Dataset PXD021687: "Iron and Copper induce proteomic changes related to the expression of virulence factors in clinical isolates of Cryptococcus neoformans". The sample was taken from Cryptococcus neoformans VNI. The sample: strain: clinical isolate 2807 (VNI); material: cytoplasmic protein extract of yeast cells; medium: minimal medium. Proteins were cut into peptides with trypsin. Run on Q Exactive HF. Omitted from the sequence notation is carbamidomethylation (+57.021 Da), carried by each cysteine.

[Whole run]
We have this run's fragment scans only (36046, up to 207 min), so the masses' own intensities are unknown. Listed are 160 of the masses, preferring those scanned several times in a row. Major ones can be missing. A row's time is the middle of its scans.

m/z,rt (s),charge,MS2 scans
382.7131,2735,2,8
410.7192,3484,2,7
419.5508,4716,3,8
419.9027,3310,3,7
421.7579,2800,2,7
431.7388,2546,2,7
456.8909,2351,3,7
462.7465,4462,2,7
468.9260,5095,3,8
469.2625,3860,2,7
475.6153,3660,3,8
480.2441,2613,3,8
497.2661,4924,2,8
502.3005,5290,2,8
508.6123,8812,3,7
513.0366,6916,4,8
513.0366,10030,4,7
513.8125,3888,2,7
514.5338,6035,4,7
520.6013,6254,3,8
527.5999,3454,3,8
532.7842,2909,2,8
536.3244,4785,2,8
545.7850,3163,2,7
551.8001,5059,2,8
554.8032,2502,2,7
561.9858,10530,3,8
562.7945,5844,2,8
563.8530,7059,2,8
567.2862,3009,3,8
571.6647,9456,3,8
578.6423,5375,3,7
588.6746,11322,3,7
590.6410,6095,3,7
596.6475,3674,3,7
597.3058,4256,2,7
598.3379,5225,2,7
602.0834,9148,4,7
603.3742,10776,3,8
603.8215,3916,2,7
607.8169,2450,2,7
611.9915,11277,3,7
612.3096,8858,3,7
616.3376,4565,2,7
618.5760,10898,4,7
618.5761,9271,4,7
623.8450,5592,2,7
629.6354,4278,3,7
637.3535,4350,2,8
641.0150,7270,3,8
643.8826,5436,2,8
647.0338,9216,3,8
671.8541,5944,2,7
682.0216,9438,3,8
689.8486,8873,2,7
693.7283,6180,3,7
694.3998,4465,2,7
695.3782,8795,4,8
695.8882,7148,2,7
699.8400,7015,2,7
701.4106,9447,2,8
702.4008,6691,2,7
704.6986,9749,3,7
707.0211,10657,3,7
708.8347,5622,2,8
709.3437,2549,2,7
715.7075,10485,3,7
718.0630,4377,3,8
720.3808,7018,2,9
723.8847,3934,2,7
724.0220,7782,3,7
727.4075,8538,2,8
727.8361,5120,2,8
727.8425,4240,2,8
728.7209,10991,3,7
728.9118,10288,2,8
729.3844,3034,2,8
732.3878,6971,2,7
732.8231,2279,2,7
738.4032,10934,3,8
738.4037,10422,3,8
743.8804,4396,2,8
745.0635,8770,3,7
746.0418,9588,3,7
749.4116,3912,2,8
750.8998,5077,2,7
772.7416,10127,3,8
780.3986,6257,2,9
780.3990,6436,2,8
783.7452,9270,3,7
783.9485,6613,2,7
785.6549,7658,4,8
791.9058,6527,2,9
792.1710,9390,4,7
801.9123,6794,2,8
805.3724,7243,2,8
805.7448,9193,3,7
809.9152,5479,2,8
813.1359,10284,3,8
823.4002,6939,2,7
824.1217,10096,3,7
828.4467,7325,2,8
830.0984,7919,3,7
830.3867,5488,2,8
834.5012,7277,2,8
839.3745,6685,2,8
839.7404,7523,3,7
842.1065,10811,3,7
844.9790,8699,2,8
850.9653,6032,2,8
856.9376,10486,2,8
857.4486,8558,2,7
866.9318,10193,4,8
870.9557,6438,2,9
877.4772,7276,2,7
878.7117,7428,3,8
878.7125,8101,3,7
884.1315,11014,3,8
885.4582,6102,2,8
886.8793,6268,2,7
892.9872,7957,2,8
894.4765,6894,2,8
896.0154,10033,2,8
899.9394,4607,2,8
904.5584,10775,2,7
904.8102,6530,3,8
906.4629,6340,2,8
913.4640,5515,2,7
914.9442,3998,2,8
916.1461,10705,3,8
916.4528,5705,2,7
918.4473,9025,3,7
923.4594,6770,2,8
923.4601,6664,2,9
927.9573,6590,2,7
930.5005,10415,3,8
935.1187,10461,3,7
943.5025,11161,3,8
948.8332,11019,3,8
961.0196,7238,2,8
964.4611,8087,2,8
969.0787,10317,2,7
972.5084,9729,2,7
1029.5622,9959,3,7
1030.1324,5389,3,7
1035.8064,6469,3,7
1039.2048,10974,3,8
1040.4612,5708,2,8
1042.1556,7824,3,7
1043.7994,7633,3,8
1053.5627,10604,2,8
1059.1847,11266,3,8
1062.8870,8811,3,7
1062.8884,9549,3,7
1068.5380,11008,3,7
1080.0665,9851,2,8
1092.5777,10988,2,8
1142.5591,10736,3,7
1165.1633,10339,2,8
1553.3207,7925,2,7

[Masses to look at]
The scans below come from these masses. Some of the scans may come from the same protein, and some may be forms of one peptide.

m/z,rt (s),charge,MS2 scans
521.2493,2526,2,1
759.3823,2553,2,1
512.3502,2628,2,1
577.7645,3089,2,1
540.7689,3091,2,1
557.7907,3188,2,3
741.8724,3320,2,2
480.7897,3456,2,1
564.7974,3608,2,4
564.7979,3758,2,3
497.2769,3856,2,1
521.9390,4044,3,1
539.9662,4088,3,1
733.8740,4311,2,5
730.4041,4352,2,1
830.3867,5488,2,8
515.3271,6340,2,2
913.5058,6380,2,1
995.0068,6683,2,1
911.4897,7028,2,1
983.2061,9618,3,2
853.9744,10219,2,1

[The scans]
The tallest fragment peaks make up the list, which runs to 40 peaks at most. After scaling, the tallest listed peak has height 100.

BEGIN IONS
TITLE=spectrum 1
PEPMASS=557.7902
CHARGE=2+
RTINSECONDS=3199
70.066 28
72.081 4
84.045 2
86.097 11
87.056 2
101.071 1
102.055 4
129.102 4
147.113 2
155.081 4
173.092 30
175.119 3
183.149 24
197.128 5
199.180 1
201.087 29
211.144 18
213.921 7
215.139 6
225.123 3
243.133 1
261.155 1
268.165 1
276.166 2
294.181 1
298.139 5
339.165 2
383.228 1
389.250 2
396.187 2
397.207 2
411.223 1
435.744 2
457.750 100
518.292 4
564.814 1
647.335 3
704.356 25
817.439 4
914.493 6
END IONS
What it could be: {"AEPLGEELTR": "99%"}
Peak identities:
457.75  y8^2
173.09  a2
201.09  b2
70.07  imm(P)
704.36  y6
183.15  internal PL-CO
211.14  internal PL
86.10  imm(L/I)
914.49  y8
215.14  internal LT
197.13  internal LT-H2O
298.14  b3
518.29  y4
817.44  y7
102.06  imm(E)
647.34  y5
175.12  y1
225.12  internal EL-H2O
389.25  y3
397.21  internal EPLG
84.05  imm(E-H2O)
276.17  y2
268.17  internal PLG
411.22  b4
243.13  internal EL
383.23  a4

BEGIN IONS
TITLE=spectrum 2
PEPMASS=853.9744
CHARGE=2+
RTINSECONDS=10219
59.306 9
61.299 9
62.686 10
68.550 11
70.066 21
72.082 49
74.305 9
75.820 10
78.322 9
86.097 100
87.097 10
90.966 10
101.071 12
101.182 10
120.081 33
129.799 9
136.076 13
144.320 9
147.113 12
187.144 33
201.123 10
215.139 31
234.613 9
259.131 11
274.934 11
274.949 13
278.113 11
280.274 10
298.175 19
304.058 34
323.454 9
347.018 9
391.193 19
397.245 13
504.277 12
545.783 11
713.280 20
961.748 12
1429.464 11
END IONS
What it could be: {"TITVSQFAELLLSER": "55%"}
Peak identities:
86.10  imm(L/I)
72.08  imm(V)
187.14  a2
120.08  imm(F)
215.14  b2
391.19  y3
298.18  b3-H2O
397.25  b4-H2O
101.07  imm(Q)
504.28  y4
201.12  internal TV

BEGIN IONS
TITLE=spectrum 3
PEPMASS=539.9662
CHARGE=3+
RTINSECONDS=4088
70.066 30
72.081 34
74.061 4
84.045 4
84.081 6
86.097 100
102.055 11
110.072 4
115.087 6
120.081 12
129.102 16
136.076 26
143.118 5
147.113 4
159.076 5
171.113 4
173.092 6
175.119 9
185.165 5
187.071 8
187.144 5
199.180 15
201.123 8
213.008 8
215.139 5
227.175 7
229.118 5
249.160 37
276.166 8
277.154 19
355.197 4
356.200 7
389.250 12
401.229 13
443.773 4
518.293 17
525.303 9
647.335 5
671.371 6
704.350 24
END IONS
Relative to scan 1, this peptide measures about 503.31 Da heavier. Shared peaks include that scan's y1, y2, y3, y4, y5 and y6.
What it could be: {"LYVKAEPLGEELTR": "99%"}
Peak identities:
86.10  imm(L/I)
249.16  a2
72.08  imm(V)
70.07  imm(P)
136.08  imm(Y)
704.35  y6
277.15  b2
518.29  y4
401.23  b7^2
389.25  y3
102.06  imm(E)
175.12  y1
187.07  internal GE
276.17  y2
671.37  y12^2
84.08  imm(K-NH3)
647.34  y5
159.08  internal GE-CO
215.14  internal LT
143.12  internal LG-CO
187.14  internal LT-CO
84.05  imm(E-H2O)
74.06  imm(T)
171.11  internal LG

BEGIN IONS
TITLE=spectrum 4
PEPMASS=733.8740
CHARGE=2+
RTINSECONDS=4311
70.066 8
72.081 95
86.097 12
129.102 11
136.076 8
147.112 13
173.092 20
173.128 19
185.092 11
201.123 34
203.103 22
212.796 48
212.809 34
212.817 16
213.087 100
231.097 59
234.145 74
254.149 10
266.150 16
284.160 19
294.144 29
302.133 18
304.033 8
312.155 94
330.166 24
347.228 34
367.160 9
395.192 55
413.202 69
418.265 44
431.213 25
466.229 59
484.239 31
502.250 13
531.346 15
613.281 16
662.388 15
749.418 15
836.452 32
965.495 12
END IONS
What it could be: {"ETVTAESSMIALSK": "99%"}
Peak identities:
213.09  b2-H2O
72.08  imm(V)
312.16  b3-H2O
234.15  y2
413.20  b4-H2O
231.10  b2
418.27  y4
347.23  y3
201.12  internal TV
836.45  y8
484.24  b5-H2O
431.21  b4
330.17  b3
203.10  a2
173.09  internal TA
173.13  internal TV-CO
302.13  internal TAE
613.28  b6-H2O
531.35  y5
749.42  y7
662.39  y6
147.11  y1
502.25  b5
86.10  imm(L/I)
965.50  y9
129.10  y1-H2O

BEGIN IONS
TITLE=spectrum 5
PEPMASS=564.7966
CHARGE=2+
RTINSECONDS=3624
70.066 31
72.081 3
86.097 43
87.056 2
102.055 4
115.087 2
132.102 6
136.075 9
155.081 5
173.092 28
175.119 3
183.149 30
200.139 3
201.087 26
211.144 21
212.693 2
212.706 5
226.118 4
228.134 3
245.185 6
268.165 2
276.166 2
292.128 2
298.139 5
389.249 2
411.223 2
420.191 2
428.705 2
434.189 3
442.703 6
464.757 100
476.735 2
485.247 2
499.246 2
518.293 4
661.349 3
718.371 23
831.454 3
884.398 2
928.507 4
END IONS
Relative to scan 1, this peptide measures about 14.01 Da heavier. Shared peaks include that scan's b2, b3, b4, y1, y2, y3 and y4. Shifted by that mass, divided by the ion's charge: scan 1's y5 to 661.35, y6 to 718.37, y7 to 831.45, y8 to 928.51, y8^2 to 464.76.
What it could be: {"AEPLGE[Methyl]ELTR": "85%"}
Peak identities:
464.76  y8^2
86.10  imm(L/I)
70.07  imm(P)
183.15  internal PL-CO
173.09  a2
201.09  b2
718.37  y6
211.14  internal PL
298.14  b3
928.51  y8
102.06  imm(E)
518.29  y4
831.45  y7
661.35  y5
175.12  y1
268.17  internal PLG
411.22  b4
389.25  y3
276.17  y2

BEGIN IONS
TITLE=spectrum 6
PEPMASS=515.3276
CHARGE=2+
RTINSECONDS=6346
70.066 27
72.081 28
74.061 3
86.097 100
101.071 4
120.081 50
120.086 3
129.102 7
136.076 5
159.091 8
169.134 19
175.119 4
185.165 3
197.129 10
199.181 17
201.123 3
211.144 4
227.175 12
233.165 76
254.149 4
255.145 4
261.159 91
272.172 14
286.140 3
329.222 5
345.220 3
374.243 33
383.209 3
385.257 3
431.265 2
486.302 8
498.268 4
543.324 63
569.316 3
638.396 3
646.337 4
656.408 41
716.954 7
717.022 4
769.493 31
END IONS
What it could be: {"FLLLGTLPR": "99%"}
Peak identities:
86.10  imm(L/I)
261.16  b2
233.17  a2
543.32  y5
120.08  imm(F)
656.41  y6
374.24  b3
769.49  y7
70.07  imm(P)
199.18  internal LL-CO
272.17  y2
227.18  internal LL
486.30  y4
211.14  internal LP
255.15  y2-NH3
175.12  y1
74.06  imm(T)
385.26  y3
638.40  y6-H2O

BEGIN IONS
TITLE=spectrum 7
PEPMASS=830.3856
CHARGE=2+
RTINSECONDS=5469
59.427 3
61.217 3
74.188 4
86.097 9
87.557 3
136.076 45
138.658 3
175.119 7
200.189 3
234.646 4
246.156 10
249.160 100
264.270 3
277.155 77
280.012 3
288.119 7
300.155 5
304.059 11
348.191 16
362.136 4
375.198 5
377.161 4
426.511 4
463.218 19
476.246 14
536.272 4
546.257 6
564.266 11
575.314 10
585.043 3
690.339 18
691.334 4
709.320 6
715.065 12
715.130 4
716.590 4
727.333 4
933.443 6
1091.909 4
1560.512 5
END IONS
What it could be: {"YLADTYGWDVTEAR": "99%"}
Peak identities:
249.16  a2
277.16  b2
136.08  imm(Y)
463.22  b4
690.34  y6
348.19  b3
476.25  y4
564.27  b5
575.31  y5
246.16  y2
86.10  imm(L/I)
288.12  internal ADT
175.12  y1
933.44  y8
546.26  b5-H2O
709.32  b6-H2O
375.20  y3
300.16  internal LAD
536.27  a5
727.33  b6

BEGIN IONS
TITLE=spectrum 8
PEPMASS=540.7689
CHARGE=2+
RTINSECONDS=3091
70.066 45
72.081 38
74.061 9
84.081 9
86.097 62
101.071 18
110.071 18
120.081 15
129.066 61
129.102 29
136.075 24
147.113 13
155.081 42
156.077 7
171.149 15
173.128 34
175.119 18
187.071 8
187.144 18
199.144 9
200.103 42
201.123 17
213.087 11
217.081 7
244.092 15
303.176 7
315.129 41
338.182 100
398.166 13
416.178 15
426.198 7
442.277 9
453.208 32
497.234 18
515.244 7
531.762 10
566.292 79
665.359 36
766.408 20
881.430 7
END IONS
What it could be: {"AGADTVIDYR": "99%"}
Peak identities:
338.18  y2
566.29  y4
86.10  imm(L/I)
129.07  b2
200.10  b3
315.13  b4
72.08  imm(V)
665.36  y5
173.13  internal TV-CO
453.21  y3
136.08  imm(Y)
766.41  y6
497.23  b6-H2O
175.12  y1
101.07  a2
201.12  internal TV
244.09  internal GAD
416.18  b5
398.17  b5-H2O
531.76  p-H2O^2
74.06  imm(T)
187.07  internal AD
217.08  internal DT
881.43  y7
515.24  b6

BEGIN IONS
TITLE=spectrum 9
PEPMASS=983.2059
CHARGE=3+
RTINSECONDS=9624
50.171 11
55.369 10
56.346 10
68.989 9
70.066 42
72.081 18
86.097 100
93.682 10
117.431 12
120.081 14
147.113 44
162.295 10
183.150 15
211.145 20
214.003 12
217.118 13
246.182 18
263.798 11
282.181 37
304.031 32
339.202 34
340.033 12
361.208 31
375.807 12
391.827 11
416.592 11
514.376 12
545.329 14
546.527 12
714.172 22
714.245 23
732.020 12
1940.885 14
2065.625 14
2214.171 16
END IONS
What it could be: {"APITTDLVDAAGLPLAGLTANQALDALDVK": "60%"}
Peak identities:
86.10  imm(L/I)
147.11  y1
70.07  imm(P)
282.18  b3
339.20  internal AGLP
361.21  y3
211.15  internal PI
246.18  y2
72.08  imm(V)
183.15  internal PI-CO
545.33  y5

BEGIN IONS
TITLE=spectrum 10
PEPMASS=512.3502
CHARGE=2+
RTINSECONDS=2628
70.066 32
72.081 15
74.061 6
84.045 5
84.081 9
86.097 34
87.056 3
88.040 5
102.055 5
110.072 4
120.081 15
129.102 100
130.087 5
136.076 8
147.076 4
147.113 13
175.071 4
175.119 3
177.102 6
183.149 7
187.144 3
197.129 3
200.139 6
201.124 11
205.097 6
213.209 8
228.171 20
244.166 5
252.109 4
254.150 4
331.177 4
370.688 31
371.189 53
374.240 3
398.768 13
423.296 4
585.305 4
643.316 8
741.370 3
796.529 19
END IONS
What it could be: {"VKPVLIINK": "99%"}
Peak identities:
129.10  y1-H2O
86.10  imm(L/I)
70.07  imm(P)
228.17  b2
796.53  y7
72.08  imm(V)
147.11  y1
398.77  y7^2
84.08  imm(K-NH3)
130.09  y1-NH3
244.17  y4^2
423.30  internal PVLI
374.24  y3
87.06  imm(N)

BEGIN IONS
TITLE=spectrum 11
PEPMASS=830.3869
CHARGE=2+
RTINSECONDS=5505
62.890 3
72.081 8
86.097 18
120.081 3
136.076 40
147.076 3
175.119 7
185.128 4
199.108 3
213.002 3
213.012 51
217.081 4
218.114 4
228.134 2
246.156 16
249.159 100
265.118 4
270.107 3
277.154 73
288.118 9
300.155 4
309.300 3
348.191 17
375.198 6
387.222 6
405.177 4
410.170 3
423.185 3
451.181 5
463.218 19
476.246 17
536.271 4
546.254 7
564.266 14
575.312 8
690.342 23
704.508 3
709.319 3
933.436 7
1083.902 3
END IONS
Same precursor as scan 7. Recurring here: that scan's b5, y1, y2, y3, y4, y5, y6 and y8.
What it could be: {"YLADTYGWDVTEAR": "99%"}
Peak identities:
249.16  a2
277.15  b2
136.08  imm(Y)
690.34  y6
463.22  b4
86.10  imm(L/I)
476.25  y4
348.19  b3
246.16  y2
564.27  b5
288.12  internal ADT
575.31  y5
72.08  imm(V)
175.12  y1
546.25  b5-H2O
933.44  y8
375.20  y3
451.18  internal ADTY
300.16  internal LAD
185.13  internal LA
217.08  internal DT
265.12  internal TY
536.27  a5
709.32  b6-H2O
270.11  internal ADT-H2O

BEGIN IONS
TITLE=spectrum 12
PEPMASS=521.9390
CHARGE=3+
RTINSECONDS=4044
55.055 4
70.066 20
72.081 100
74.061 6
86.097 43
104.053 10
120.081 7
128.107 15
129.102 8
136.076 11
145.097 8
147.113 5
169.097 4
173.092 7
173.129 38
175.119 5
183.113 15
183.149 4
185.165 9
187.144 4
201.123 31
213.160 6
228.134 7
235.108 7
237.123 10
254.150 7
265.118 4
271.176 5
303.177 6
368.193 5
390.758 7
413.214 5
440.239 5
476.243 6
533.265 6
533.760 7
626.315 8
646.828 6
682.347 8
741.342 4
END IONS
What it could be: {"VTAGGLNPIDWHQR": "99%"}
Peak identities:
72.08  imm(V)
86.10  imm(L/I)
173.13  a2
201.12  b2
70.07  imm(P)
183.11  b2-H2O
145.10  internal TA-CO
682.35  y12^2
626.32  y4
173.09  internal TA
254.15  b3-H2O
228.13  internal LN
74.06  imm(T)
646.83  y11^2
533.27  y8^2
303.18  y2
476.24  y7^2
175.12  y1
440.24  y3
368.19  b5-H2O
741.34  y5

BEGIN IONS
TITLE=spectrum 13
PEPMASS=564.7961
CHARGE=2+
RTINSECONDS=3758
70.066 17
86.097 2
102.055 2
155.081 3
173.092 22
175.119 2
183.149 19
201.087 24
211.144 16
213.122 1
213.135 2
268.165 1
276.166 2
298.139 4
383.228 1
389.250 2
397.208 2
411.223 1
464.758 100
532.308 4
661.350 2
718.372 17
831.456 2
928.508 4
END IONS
Same precursor as scan 5, but 2 min later. A modification may sit on another residue here, which would move the fragments between the two sites. Shared peaks include that scan's y1, y2, y3, y5, y6, y7, y8 and y8^2.
What it could be: {"AEPLGEE[Methyl]LTR": "85%"}
Peak identities:
464.76  y8^2
201.09  b2
173.09  a2
183.15  internal PL-CO
70.07  imm(P)
718.37  y6
211.14  internal PL
532.31  y4
298.14  b3
928.51  y8
102.06  imm(E)
831.46  y7
276.17  y2
86.10  imm(L/I)
397.21  internal EPLG
175.12  y1
661.35  y5
389.25  y3
268.17  internal PLG
411.22  b4
383.23  a4

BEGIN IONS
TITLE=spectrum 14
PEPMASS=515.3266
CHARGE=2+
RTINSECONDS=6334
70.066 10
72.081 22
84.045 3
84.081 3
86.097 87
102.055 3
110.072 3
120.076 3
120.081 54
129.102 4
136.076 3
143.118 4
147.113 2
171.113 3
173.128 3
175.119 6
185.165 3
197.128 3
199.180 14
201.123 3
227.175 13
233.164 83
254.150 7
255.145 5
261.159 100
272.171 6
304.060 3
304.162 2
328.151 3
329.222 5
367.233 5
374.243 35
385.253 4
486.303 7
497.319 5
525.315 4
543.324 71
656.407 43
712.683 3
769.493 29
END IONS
The same precursor as scan 6 and at about the same time. Shared peaks include that scan's b3, y1, y2, y3, y4, y5, y6 and y7.
What it could be: {"FLLLGTLPR": "99%"}
Peak identities:
261.16  b2
86.10  imm(L/I)
233.16  a2
543.32  y5
120.08  imm(F)
656.41  y6
374.24  b3
769.49  y7
199.18  internal LL-CO
227.18  internal LL
70.07  imm(P)
486.30  y4
175.12  y1
272.17  y2
255.15  y2-NH3
385.25  y3
143.12  internal LG-CO
525.32  y5-H2O
171.11  internal LG

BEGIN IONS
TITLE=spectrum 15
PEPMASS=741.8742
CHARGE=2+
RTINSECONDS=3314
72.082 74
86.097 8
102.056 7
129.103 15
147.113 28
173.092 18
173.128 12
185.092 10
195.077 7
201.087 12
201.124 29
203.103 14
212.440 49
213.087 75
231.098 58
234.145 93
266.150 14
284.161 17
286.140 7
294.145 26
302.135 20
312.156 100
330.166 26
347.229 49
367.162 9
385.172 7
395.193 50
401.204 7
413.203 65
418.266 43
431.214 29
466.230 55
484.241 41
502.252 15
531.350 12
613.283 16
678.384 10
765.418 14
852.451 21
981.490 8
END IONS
Compared with scan 4, this peptide measures about 16.00 Da heavier. Shared peaks include scan 4's b3, b4, b5, y1, y2, y3, y4 and y5. Shifted by that mass: that scan's y6 to 678.38, y7 to 765.42, y8 to 852.45, y9 to 981.49.
What it could be: {"ETVTAESSM[Oxidation]IALSK": "99%"}
Peak identities:
312.16  b3-H2O
234.15  y2
213.09  b2-H2O
72.08  imm(V)
413.20  b4-H2O
231.10  b2
347.23  y3
418.27  y4
484.24  b5-H2O
431.21  b4
201.12  internal TV
147.11  y1
330.17  b3
852.45  y8
302.14  internal TAE
173.09  internal TA
613.28  b6-H2O
502.25  b5
129.10  y1-H2O
203.10  a2
765.42  y7
531.35  y5
173.13  internal TV-CO
201.09  internal AE
678.38  y6
86.10  imm(L/I)
981.49  y9
401.20  internal VTAE
102.06  a1

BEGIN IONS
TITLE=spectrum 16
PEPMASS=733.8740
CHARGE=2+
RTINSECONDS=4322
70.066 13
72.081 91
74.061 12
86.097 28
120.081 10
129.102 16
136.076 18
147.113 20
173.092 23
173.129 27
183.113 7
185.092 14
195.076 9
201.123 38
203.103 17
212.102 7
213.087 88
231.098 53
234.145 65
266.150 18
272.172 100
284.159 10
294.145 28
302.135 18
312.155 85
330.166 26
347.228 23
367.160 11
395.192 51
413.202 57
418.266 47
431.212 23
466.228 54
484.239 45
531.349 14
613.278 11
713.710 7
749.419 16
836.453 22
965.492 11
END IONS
Same precursor as scan 4 and at about the same time. Recurring here: scan 4's y1, y2, y3, y4, y5, y7, y8 and y9.
What it could be: {"ETVTAESSMIALSK": "99%"}
Peak identities:
72.08  imm(V)
213.09  b2-H2O
312.16  b3-H2O
234.15  y2
413.20  b4-H2O
231.10  b2
418.27  y4
484.24  b5-H2O
201.12  internal TV
86.10  imm(L/I)
173.13  internal TV-CO
330.17  b3
347.23  y3
173.09  internal TA
431.21  b4
836.45  y8
147.11  y1
302.14  internal TAE
203.10  a2
129.10  y1-H2O
749.42  y7
531.35  y5
74.06  imm(T)
965.49  y9
613.28  b6-H2O
183.11  internal TV-H2O

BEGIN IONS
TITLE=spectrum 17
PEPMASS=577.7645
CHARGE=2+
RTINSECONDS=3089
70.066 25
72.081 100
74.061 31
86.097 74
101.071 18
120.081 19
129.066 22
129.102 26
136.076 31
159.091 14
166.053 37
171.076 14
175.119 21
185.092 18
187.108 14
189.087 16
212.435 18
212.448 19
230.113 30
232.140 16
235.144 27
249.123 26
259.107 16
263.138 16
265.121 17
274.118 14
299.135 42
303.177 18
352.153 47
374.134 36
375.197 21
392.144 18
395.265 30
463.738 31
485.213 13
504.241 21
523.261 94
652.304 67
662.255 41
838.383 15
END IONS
What it could be: {"GATSWEGYAGR": "99%"}
Peak identities:
523.26  y5
652.30  y6
299.14  b4-H2O
74.06  imm(T)
136.08  imm(Y)
230.11  b3
129.07  b2
175.12  y1
101.07  a2
303.18  y3
232.14  y2
838.38  y7
159.09  imm(W)
485.21  b5-H2O

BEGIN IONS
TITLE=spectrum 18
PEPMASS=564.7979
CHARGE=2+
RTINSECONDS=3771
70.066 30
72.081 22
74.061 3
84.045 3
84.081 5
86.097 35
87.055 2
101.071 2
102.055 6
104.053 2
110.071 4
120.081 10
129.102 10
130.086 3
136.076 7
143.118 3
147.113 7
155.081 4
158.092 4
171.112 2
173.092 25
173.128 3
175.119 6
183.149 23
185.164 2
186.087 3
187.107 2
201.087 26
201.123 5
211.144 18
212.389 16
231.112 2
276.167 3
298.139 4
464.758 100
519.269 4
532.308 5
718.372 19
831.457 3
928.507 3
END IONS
The same precursor as scan 5, but 2 min later. A modification may sit on another residue here, which would move the fragments between the two sites. Shared peaks include scan 5's b2, b3, y1, y2, y6, y7, y8 and y8^2.
What it could be: {"AEPLGEE[Methyl]LTR": "85%"}
Peak identities:
464.76  y8^2
86.10  imm(L/I)
70.07  imm(P)
201.09  b2
173.09  a2
183.15  internal PL-CO
718.37  y6
211.14  internal PL
102.06  imm(E)
175.12  y1
532.31  y4
298.14  b3
158.09  y1-NH3
143.12  internal LG-CO
928.51  y8
84.05  imm(E-H2O)
831.46  y7
276.17  y2
74.06  imm(T)
171.11  internal LG

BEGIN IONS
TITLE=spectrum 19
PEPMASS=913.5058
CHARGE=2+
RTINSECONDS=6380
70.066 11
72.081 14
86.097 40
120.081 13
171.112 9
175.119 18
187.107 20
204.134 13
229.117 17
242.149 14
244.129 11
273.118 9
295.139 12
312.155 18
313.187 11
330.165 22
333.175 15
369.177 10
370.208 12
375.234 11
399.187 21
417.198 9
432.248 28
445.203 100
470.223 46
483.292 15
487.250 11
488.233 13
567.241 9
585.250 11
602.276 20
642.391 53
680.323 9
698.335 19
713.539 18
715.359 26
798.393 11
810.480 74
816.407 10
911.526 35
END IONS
What it could be: {"DLTSANLTVTPAPLGSIR": "99%"}
Peak identities:
810.48  y8
642.39  y6
470.22  b5-H2O
86.10  imm(L/I)
911.53  y9
715.36  b7
330.17  b3
399.19  b4-H2O
602.28  b6
698.34  b7-NH3
175.12  y1
312.16  b3-H2O
229.12  b2
72.08  imm(V)
488.23  b5
375.23  y3
798.39  b8-H2O
70.07  imm(P)
585.25  b6-NH3
816.41  b8
273.12  internal SAN
171.11  internal LG
417.20  b4

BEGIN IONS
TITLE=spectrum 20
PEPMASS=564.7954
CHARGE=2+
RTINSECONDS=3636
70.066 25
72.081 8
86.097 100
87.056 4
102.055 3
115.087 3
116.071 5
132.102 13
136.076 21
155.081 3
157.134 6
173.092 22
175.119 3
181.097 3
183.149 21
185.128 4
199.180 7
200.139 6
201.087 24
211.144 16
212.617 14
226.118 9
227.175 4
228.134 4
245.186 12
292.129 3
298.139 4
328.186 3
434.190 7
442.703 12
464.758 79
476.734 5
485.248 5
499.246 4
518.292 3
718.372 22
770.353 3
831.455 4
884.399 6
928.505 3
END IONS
The same precursor as scan 13, but 2 min earlier. A modification may sit on another residue here, which would move the fragments between the two sites. Shared peaks include scan 13's b2, b3, y1, y6, y7, y8 and y8^2.
What it could be: {"AEPLGE[Methyl]ELTR": "85%"}
Peak identities:
86.10  imm(L/I)
464.76  y8^2
70.07  imm(P)
201.09  b2
173.09  a2
718.37  y6
183.15  internal PL-CO
211.14  internal PL
831.46  y7
298.14  b3
518.29  y4
928.51  y8
102.06  imm(E)
175.12  y1

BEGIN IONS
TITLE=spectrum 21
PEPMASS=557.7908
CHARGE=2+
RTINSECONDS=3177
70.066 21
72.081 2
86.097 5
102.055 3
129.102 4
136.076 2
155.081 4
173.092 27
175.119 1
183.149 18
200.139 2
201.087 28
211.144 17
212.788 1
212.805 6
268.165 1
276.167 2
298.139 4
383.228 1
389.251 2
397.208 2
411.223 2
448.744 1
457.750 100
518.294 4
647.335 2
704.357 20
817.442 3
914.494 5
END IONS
The same precursor as scan 1 and at about the same time. Recurring here: that scan's y2, y3, y4, y5, y6, y7, y8 and y8^2.
What it could be: {"AEPLGEELTR": "99%"}
Peak identities:
457.75  y8^2
201.09  b2
173.09  a2
70.07  imm(P)
704.36  y6
183.15  internal PL-CO
211.14  internal PL
914.49  y8
86.10  imm(L/I)
518.29  y4
298.14  b3
102.06  imm(E)
817.44  y7
389.25  y3
411.22  b4
647.34  y5
276.17  y2
397.21  internal EPLG
383.23  a4
448.74  y8-H2O^2
175.12  y1
268.17  internal PLG

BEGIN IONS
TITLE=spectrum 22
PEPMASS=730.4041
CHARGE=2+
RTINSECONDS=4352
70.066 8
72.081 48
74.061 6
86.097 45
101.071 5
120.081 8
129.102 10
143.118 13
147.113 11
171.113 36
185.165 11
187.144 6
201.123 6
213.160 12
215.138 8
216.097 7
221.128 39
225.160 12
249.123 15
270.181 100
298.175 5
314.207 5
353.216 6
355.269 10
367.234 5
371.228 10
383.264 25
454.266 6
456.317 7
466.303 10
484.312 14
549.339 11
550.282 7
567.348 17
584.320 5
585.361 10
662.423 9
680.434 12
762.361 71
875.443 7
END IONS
What it could be: {"GIVLTTIPDSTSQK": "99%"}
Peak identities:
270.18  b3
762.36  y7
72.08  imm(V)
86.10  imm(L/I)
171.11  b2
383.26  b4
567.35  b6-H2O
484.31  b5
143.12  a2
213.16  internal IV
680.43  b7-H2O
185.17  internal IV-CO
147.11  y1
466.30  b5-H2O
129.10  y1-H2O
355.27  a4
585.36  b6
215.14  internal LT
70.07  imm(P)
550.28  y5
216.10  internal SQ
875.44  y8
456.32  a5
187.14  internal LT-CO
74.06  imm(T)
314.21  internal VLT
101.07  imm(Q)

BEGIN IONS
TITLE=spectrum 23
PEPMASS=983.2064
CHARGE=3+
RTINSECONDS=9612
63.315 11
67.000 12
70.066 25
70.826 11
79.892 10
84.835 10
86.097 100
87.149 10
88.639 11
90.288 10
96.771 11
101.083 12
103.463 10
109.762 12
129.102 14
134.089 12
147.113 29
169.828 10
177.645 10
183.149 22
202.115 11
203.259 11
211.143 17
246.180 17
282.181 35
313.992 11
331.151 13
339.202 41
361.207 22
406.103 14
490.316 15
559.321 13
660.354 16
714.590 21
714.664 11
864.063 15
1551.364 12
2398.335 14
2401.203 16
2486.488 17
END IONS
What it could be: {"APITTDLVDAAGLPLAGLTANQALDALDVK": "60%"}
Peak identities:
86.10  imm(L/I)
339.20  internal AGLP
282.18  b3
147.11  y1
70.07  imm(P)
361.21  y3
246.18  y2
660.35  y6
129.10  y1-H2O

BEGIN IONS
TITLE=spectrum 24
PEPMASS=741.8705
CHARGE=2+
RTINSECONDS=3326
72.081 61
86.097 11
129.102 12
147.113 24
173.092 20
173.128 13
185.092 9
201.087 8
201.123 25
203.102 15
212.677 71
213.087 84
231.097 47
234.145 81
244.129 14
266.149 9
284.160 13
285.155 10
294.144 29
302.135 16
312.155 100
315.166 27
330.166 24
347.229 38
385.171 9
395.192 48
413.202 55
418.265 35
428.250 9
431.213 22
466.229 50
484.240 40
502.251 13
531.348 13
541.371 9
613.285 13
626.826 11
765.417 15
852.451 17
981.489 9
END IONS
The same precursor as scan 15 and at about the same time. Shared peaks include scan 15's y1, y2, y3, y4, y5, y7, y8 and y9.
What it could be: {"ETVTAESSM[Oxidation]IALSK": "99%"}
Peak identities:
312.16  b3-H2O
213.09  b2-H2O
234.15  y2
72.08  imm(V)
413.20  b4-H2O
231.10  b2
484.24  b5-H2O
347.23  y3
418.27  y4
201.12  internal TV
330.17  b3
147.11  y1
431.21  b4
173.09  internal TA
852.45  y8
302.14  internal TAE
203.10  a2
765.42  y7
502.25  b5
613.29  b6-H2O
531.35  y5
173.13  internal TV-CO
129.10  y1-H2O
626.83  y12^2
86.10  imm(L/I)
981.49  y9
201.09  internal AE

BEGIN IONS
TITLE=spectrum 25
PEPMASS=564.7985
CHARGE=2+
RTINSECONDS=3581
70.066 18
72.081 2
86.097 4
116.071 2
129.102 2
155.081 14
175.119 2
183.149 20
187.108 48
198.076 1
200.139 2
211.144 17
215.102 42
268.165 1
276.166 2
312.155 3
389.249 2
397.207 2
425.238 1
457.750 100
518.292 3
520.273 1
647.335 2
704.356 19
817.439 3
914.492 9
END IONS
The same precursor as scan 5. A modification may sit on another residue here, which would move the fragments between the two sites. The peaks in common include that scan's y1, y2, y3 and y4.
What it could be: {"AE[Methyl]PLGEELTR": "90%"}
Peak identities:
457.75  y8^2
187.11  a2
215.10  b2
183.15  internal PL-CO
704.36  y6
70.07  imm(P)
211.14  internal PL
914.49  y8
86.10  imm(L/I)
312.16  b3
817.44  y7
518.29  y4
175.12  y1
647.34  y5
397.21  internal PLGE
389.25  y3
276.17  y2
520.27  y9-H2O^2
268.17  internal PLG
425.24  b4

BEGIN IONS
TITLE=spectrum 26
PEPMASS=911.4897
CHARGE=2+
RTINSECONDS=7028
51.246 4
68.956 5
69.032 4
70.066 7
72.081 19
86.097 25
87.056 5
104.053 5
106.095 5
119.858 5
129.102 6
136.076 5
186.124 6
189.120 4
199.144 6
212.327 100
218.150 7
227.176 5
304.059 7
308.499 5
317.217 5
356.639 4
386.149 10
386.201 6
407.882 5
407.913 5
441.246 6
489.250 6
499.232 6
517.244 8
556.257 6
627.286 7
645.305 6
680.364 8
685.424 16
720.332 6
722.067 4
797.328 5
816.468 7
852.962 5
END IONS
What it could be: {"SAMGGLGAYVVMPASIVAK": "90%"}
Peak identities:
86.10  imm(L/I)
72.08  imm(V)
685.42  y7
386.15  b5-H2O
517.24  b6
70.07  imm(P)
218.15  y2
816.47  y8
627.29  b8-H2O
129.10  y1-H2O
489.25  a6
556.26  b7-H2O
645.31  b8
499.23  b6-H2O
104.05  imm(M)
317.22  y3
136.08  imm(Y)

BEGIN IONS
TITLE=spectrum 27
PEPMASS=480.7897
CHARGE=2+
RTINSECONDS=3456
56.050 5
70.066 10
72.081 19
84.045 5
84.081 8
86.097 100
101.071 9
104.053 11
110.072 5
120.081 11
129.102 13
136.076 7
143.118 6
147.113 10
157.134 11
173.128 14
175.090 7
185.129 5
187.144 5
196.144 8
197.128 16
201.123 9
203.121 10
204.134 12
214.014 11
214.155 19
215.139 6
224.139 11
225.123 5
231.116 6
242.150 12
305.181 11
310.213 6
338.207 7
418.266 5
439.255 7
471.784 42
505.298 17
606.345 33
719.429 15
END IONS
What it could be: {"QLITSLTGK": "99%"}
Peak identities:
86.10  imm(L/I)
471.78  p-H2O^2
606.35  y6
214.16  a2
505.30  y5
197.13  internal IT-H2O
719.43  y7
129.10  y1-H2O
204.13  y2
242.15  b2
305.18  y3
224.14  b2-H2O
147.11  y1
201.12  y4-NH3^2
101.07  a1
84.08  imm(K-NH3)
439.26  b4-NH3
338.21  b3-NH3
215.14  internal IT
187.14  internal IT-CO
225.12  b2-NH3
418.27  y4
84.05  imm(Q-NH3)

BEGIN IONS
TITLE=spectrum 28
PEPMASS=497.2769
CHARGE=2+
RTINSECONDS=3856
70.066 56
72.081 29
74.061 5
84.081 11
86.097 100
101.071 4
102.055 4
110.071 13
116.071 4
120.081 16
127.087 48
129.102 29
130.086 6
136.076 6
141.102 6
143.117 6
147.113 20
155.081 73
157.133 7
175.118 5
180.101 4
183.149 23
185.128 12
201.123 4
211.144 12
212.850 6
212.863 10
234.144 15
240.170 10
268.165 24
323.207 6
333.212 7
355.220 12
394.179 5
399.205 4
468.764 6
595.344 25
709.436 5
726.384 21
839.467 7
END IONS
What it could be: {"GPLMVYVSK": "99%"}
Peak identities:
86.10  imm(L/I)
155.08  b2
70.07  imm(P)
127.09  a2
72.08  imm(V)
129.10  y1-H2O
595.34  y5
268.17  b3
183.15  internal PL-CO
726.38  y6
147.11  y1
234.14  y2
211.14  internal PL
84.08  imm(K-NH3)
240.17  a3
839.47  y7
333.21  y3
136.08  imm(Y)
468.76  y8^2
130.09  y1-NH3
394.18  internal MVY
399.21  b4

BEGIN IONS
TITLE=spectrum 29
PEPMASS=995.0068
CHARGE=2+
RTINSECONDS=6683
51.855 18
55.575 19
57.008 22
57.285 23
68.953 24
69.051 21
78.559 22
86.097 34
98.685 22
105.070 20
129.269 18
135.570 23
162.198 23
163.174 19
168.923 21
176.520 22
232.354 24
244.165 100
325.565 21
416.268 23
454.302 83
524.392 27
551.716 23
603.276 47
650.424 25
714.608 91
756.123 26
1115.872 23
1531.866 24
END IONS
What it could be: {"YGGPEVTQICSFPVPLPK": "60%"}
Peak identities:
244.17  y2
454.30  y4
603.28  b6
86.10  imm(L/I)
650.42  y6

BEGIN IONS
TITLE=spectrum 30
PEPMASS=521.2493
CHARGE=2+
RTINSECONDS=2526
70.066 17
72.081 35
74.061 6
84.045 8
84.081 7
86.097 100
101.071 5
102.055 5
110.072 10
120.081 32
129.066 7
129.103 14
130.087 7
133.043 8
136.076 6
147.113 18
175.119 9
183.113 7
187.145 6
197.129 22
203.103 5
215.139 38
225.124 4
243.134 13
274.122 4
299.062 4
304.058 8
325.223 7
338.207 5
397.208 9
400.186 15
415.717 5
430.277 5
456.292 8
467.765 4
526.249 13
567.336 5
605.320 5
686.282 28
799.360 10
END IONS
What it could be: {"EIICESYK": "99%"}
Peak identities:
86.10  imm(L/I)
215.14  a2
686.28  y5
147.11  y1
400.19  y6^2
129.10  y1-H2O
243.13  b2
526.25  y4
799.36  y6
397.21  y3
84.05  imm(E-H2O)
133.04  imm(C(cam))
84.08  imm(K-NH3)
130.09  y1-NH3
136.08  imm(Y)
102.06  a1
338.21  b3-H2O
225.12  b2-H2O
274.12  internal IC

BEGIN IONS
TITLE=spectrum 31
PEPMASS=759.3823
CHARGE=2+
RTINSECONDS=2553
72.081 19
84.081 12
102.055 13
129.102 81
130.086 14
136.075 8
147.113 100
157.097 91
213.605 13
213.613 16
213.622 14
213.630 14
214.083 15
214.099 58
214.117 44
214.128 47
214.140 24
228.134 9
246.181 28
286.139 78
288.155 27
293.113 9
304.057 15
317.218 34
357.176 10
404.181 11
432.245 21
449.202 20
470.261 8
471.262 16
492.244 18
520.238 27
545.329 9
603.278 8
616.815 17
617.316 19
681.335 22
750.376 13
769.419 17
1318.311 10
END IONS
What it could be: none found

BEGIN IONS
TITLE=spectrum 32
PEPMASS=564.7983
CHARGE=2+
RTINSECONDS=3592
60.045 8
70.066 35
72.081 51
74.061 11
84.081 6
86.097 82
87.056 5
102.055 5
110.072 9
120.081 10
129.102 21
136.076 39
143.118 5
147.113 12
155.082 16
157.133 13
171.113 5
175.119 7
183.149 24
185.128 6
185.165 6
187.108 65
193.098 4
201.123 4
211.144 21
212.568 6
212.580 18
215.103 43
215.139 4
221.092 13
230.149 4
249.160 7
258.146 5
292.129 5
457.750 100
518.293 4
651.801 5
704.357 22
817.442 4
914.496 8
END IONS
The same precursor as scan 25 and at about the same time. Recurring here: that scan's b2, y1, y4, y6, y7, y8 and y8^2.
What it could be: {"AE[Methyl]PLGEELTR": "90%"}
Peak identities:
457.75  y8^2
86.10  imm(L/I)
187.11  a2
215.10  b2
70.07  imm(P)
183.15  internal PL-CO
704.36  y6
211.14  internal PL
74.06  imm(T)
914.50  y8
175.12  y1
143.12  internal LG-CO
102.06  imm(E)
171.11  internal LG
518.29  y4
215.14  internal LT
817.44  y7

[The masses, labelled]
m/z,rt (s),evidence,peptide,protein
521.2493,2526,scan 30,EIICESYK,Vacuolar protein sorting/targeting protein 10 (J9VM96)
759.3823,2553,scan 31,unlabelled,-
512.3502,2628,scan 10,VKPVLIINK,Elongation factor 2 (J9VJJ6)
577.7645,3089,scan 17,GATSWEGYAGR,Metallo-dependent phosphatase (J9VN80)
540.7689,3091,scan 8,AGADTVIDYR,Quinone oxidoreductase (J9VMC9)
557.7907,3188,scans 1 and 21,AEPLGEELTR,Elongation factor 2 (J9VJJ6)
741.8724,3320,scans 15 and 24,ETVTAESSM[Oxidation]IALSK,Elongation factor 2 (J9VJJ6)
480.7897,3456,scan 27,QLITSLTGK,Metallo-dependent phosphatase (J9VN80)
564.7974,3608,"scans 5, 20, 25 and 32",AE[Methyl]PLGEELTR,Elongation factor 2 (J9VJJ6)
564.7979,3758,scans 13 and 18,AEPLGEE[Methyl]LTR,Elongation factor 2 (J9VJJ6)
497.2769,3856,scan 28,GPLMVYVSK,Elongation factor 2 (J9VJJ6)
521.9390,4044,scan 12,VTAGGLNPIDWHQR,Quinone oxidoreductase (J9VMC9)
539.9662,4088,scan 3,LYVKAEPLGEELTR,Elongation factor 2 (J9VJJ6)
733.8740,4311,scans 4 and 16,ETVTAESSMIALSK,Elongation factor 2 (J9VJJ6)
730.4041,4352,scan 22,GIVLTTIPDSTSQK,Vacuolar protein sorting/targeting protein 10 (J9VM96)
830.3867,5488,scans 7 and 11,YLADTYGWDVTEAR,Elongation factor 2 (J9VJJ6)
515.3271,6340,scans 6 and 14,FLLLGTLPR,Vacuolar protein sorting/targeting protein 10 (J9VM96)
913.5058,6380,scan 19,DLTSANLTVTPAPLGSIR,Metallo-dependent phosphatase (J9VN80)
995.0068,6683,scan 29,YGGPEVTQICSFPVPLPK (uncertain),"Quinone oxidoreductase (J9VMC9), if the peptide is right"
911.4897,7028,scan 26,SAMGGLGAYVVMPASIVAK,Quinone oxidoreductase (J9VMC9)
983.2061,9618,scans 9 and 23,APITTDLVDAAGLPLAGLTANQALDALDVK (uncertain),"Quinone oxidoreductase (J9VMC9), if the peptide is right"
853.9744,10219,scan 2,TITVSQFAELLLSER (uncertain),"Metallo-dependent phosphatase (J9VN80), if the peptide is right"

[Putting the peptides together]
- Scans 1, 3, 4, 5, 7, 10, 11, 13, 15, 16, 18, 20, 21, 24, 25, 28 and 32: 6 peptides of Elongation factor 2 (CNAG_06840, J9VJJ6). These scans cover residues 151-159, 372-380, 561-574, 582-595 and 614-627 of its 838 residues.
- Scans 6, 14, 22 and 30: 3 peptides of Vacuolar protein sorting/targeting protein 10 (CNAG_02223, J9VM96). These scans cover residues 553-575 and 893-900 of its 1496 residues.
- Scans 8, 12 and 26: 3 peptides of Quinone oxidoreductase (CNAG_02933, J9VMC9). These scans cover residues 38-51, 98-116 and 190-199 of its 350 residues. Scans 9, 23 and 29 may belong here too.
- Scans 17, 19 and 27: 3 peptides of Metallo-dependent phosphatase (CNAG_06617, J9VN80). These scans cover residues 257-267, 290-307 and 309-317 of its 781 residues. Scan 2 may belong here too.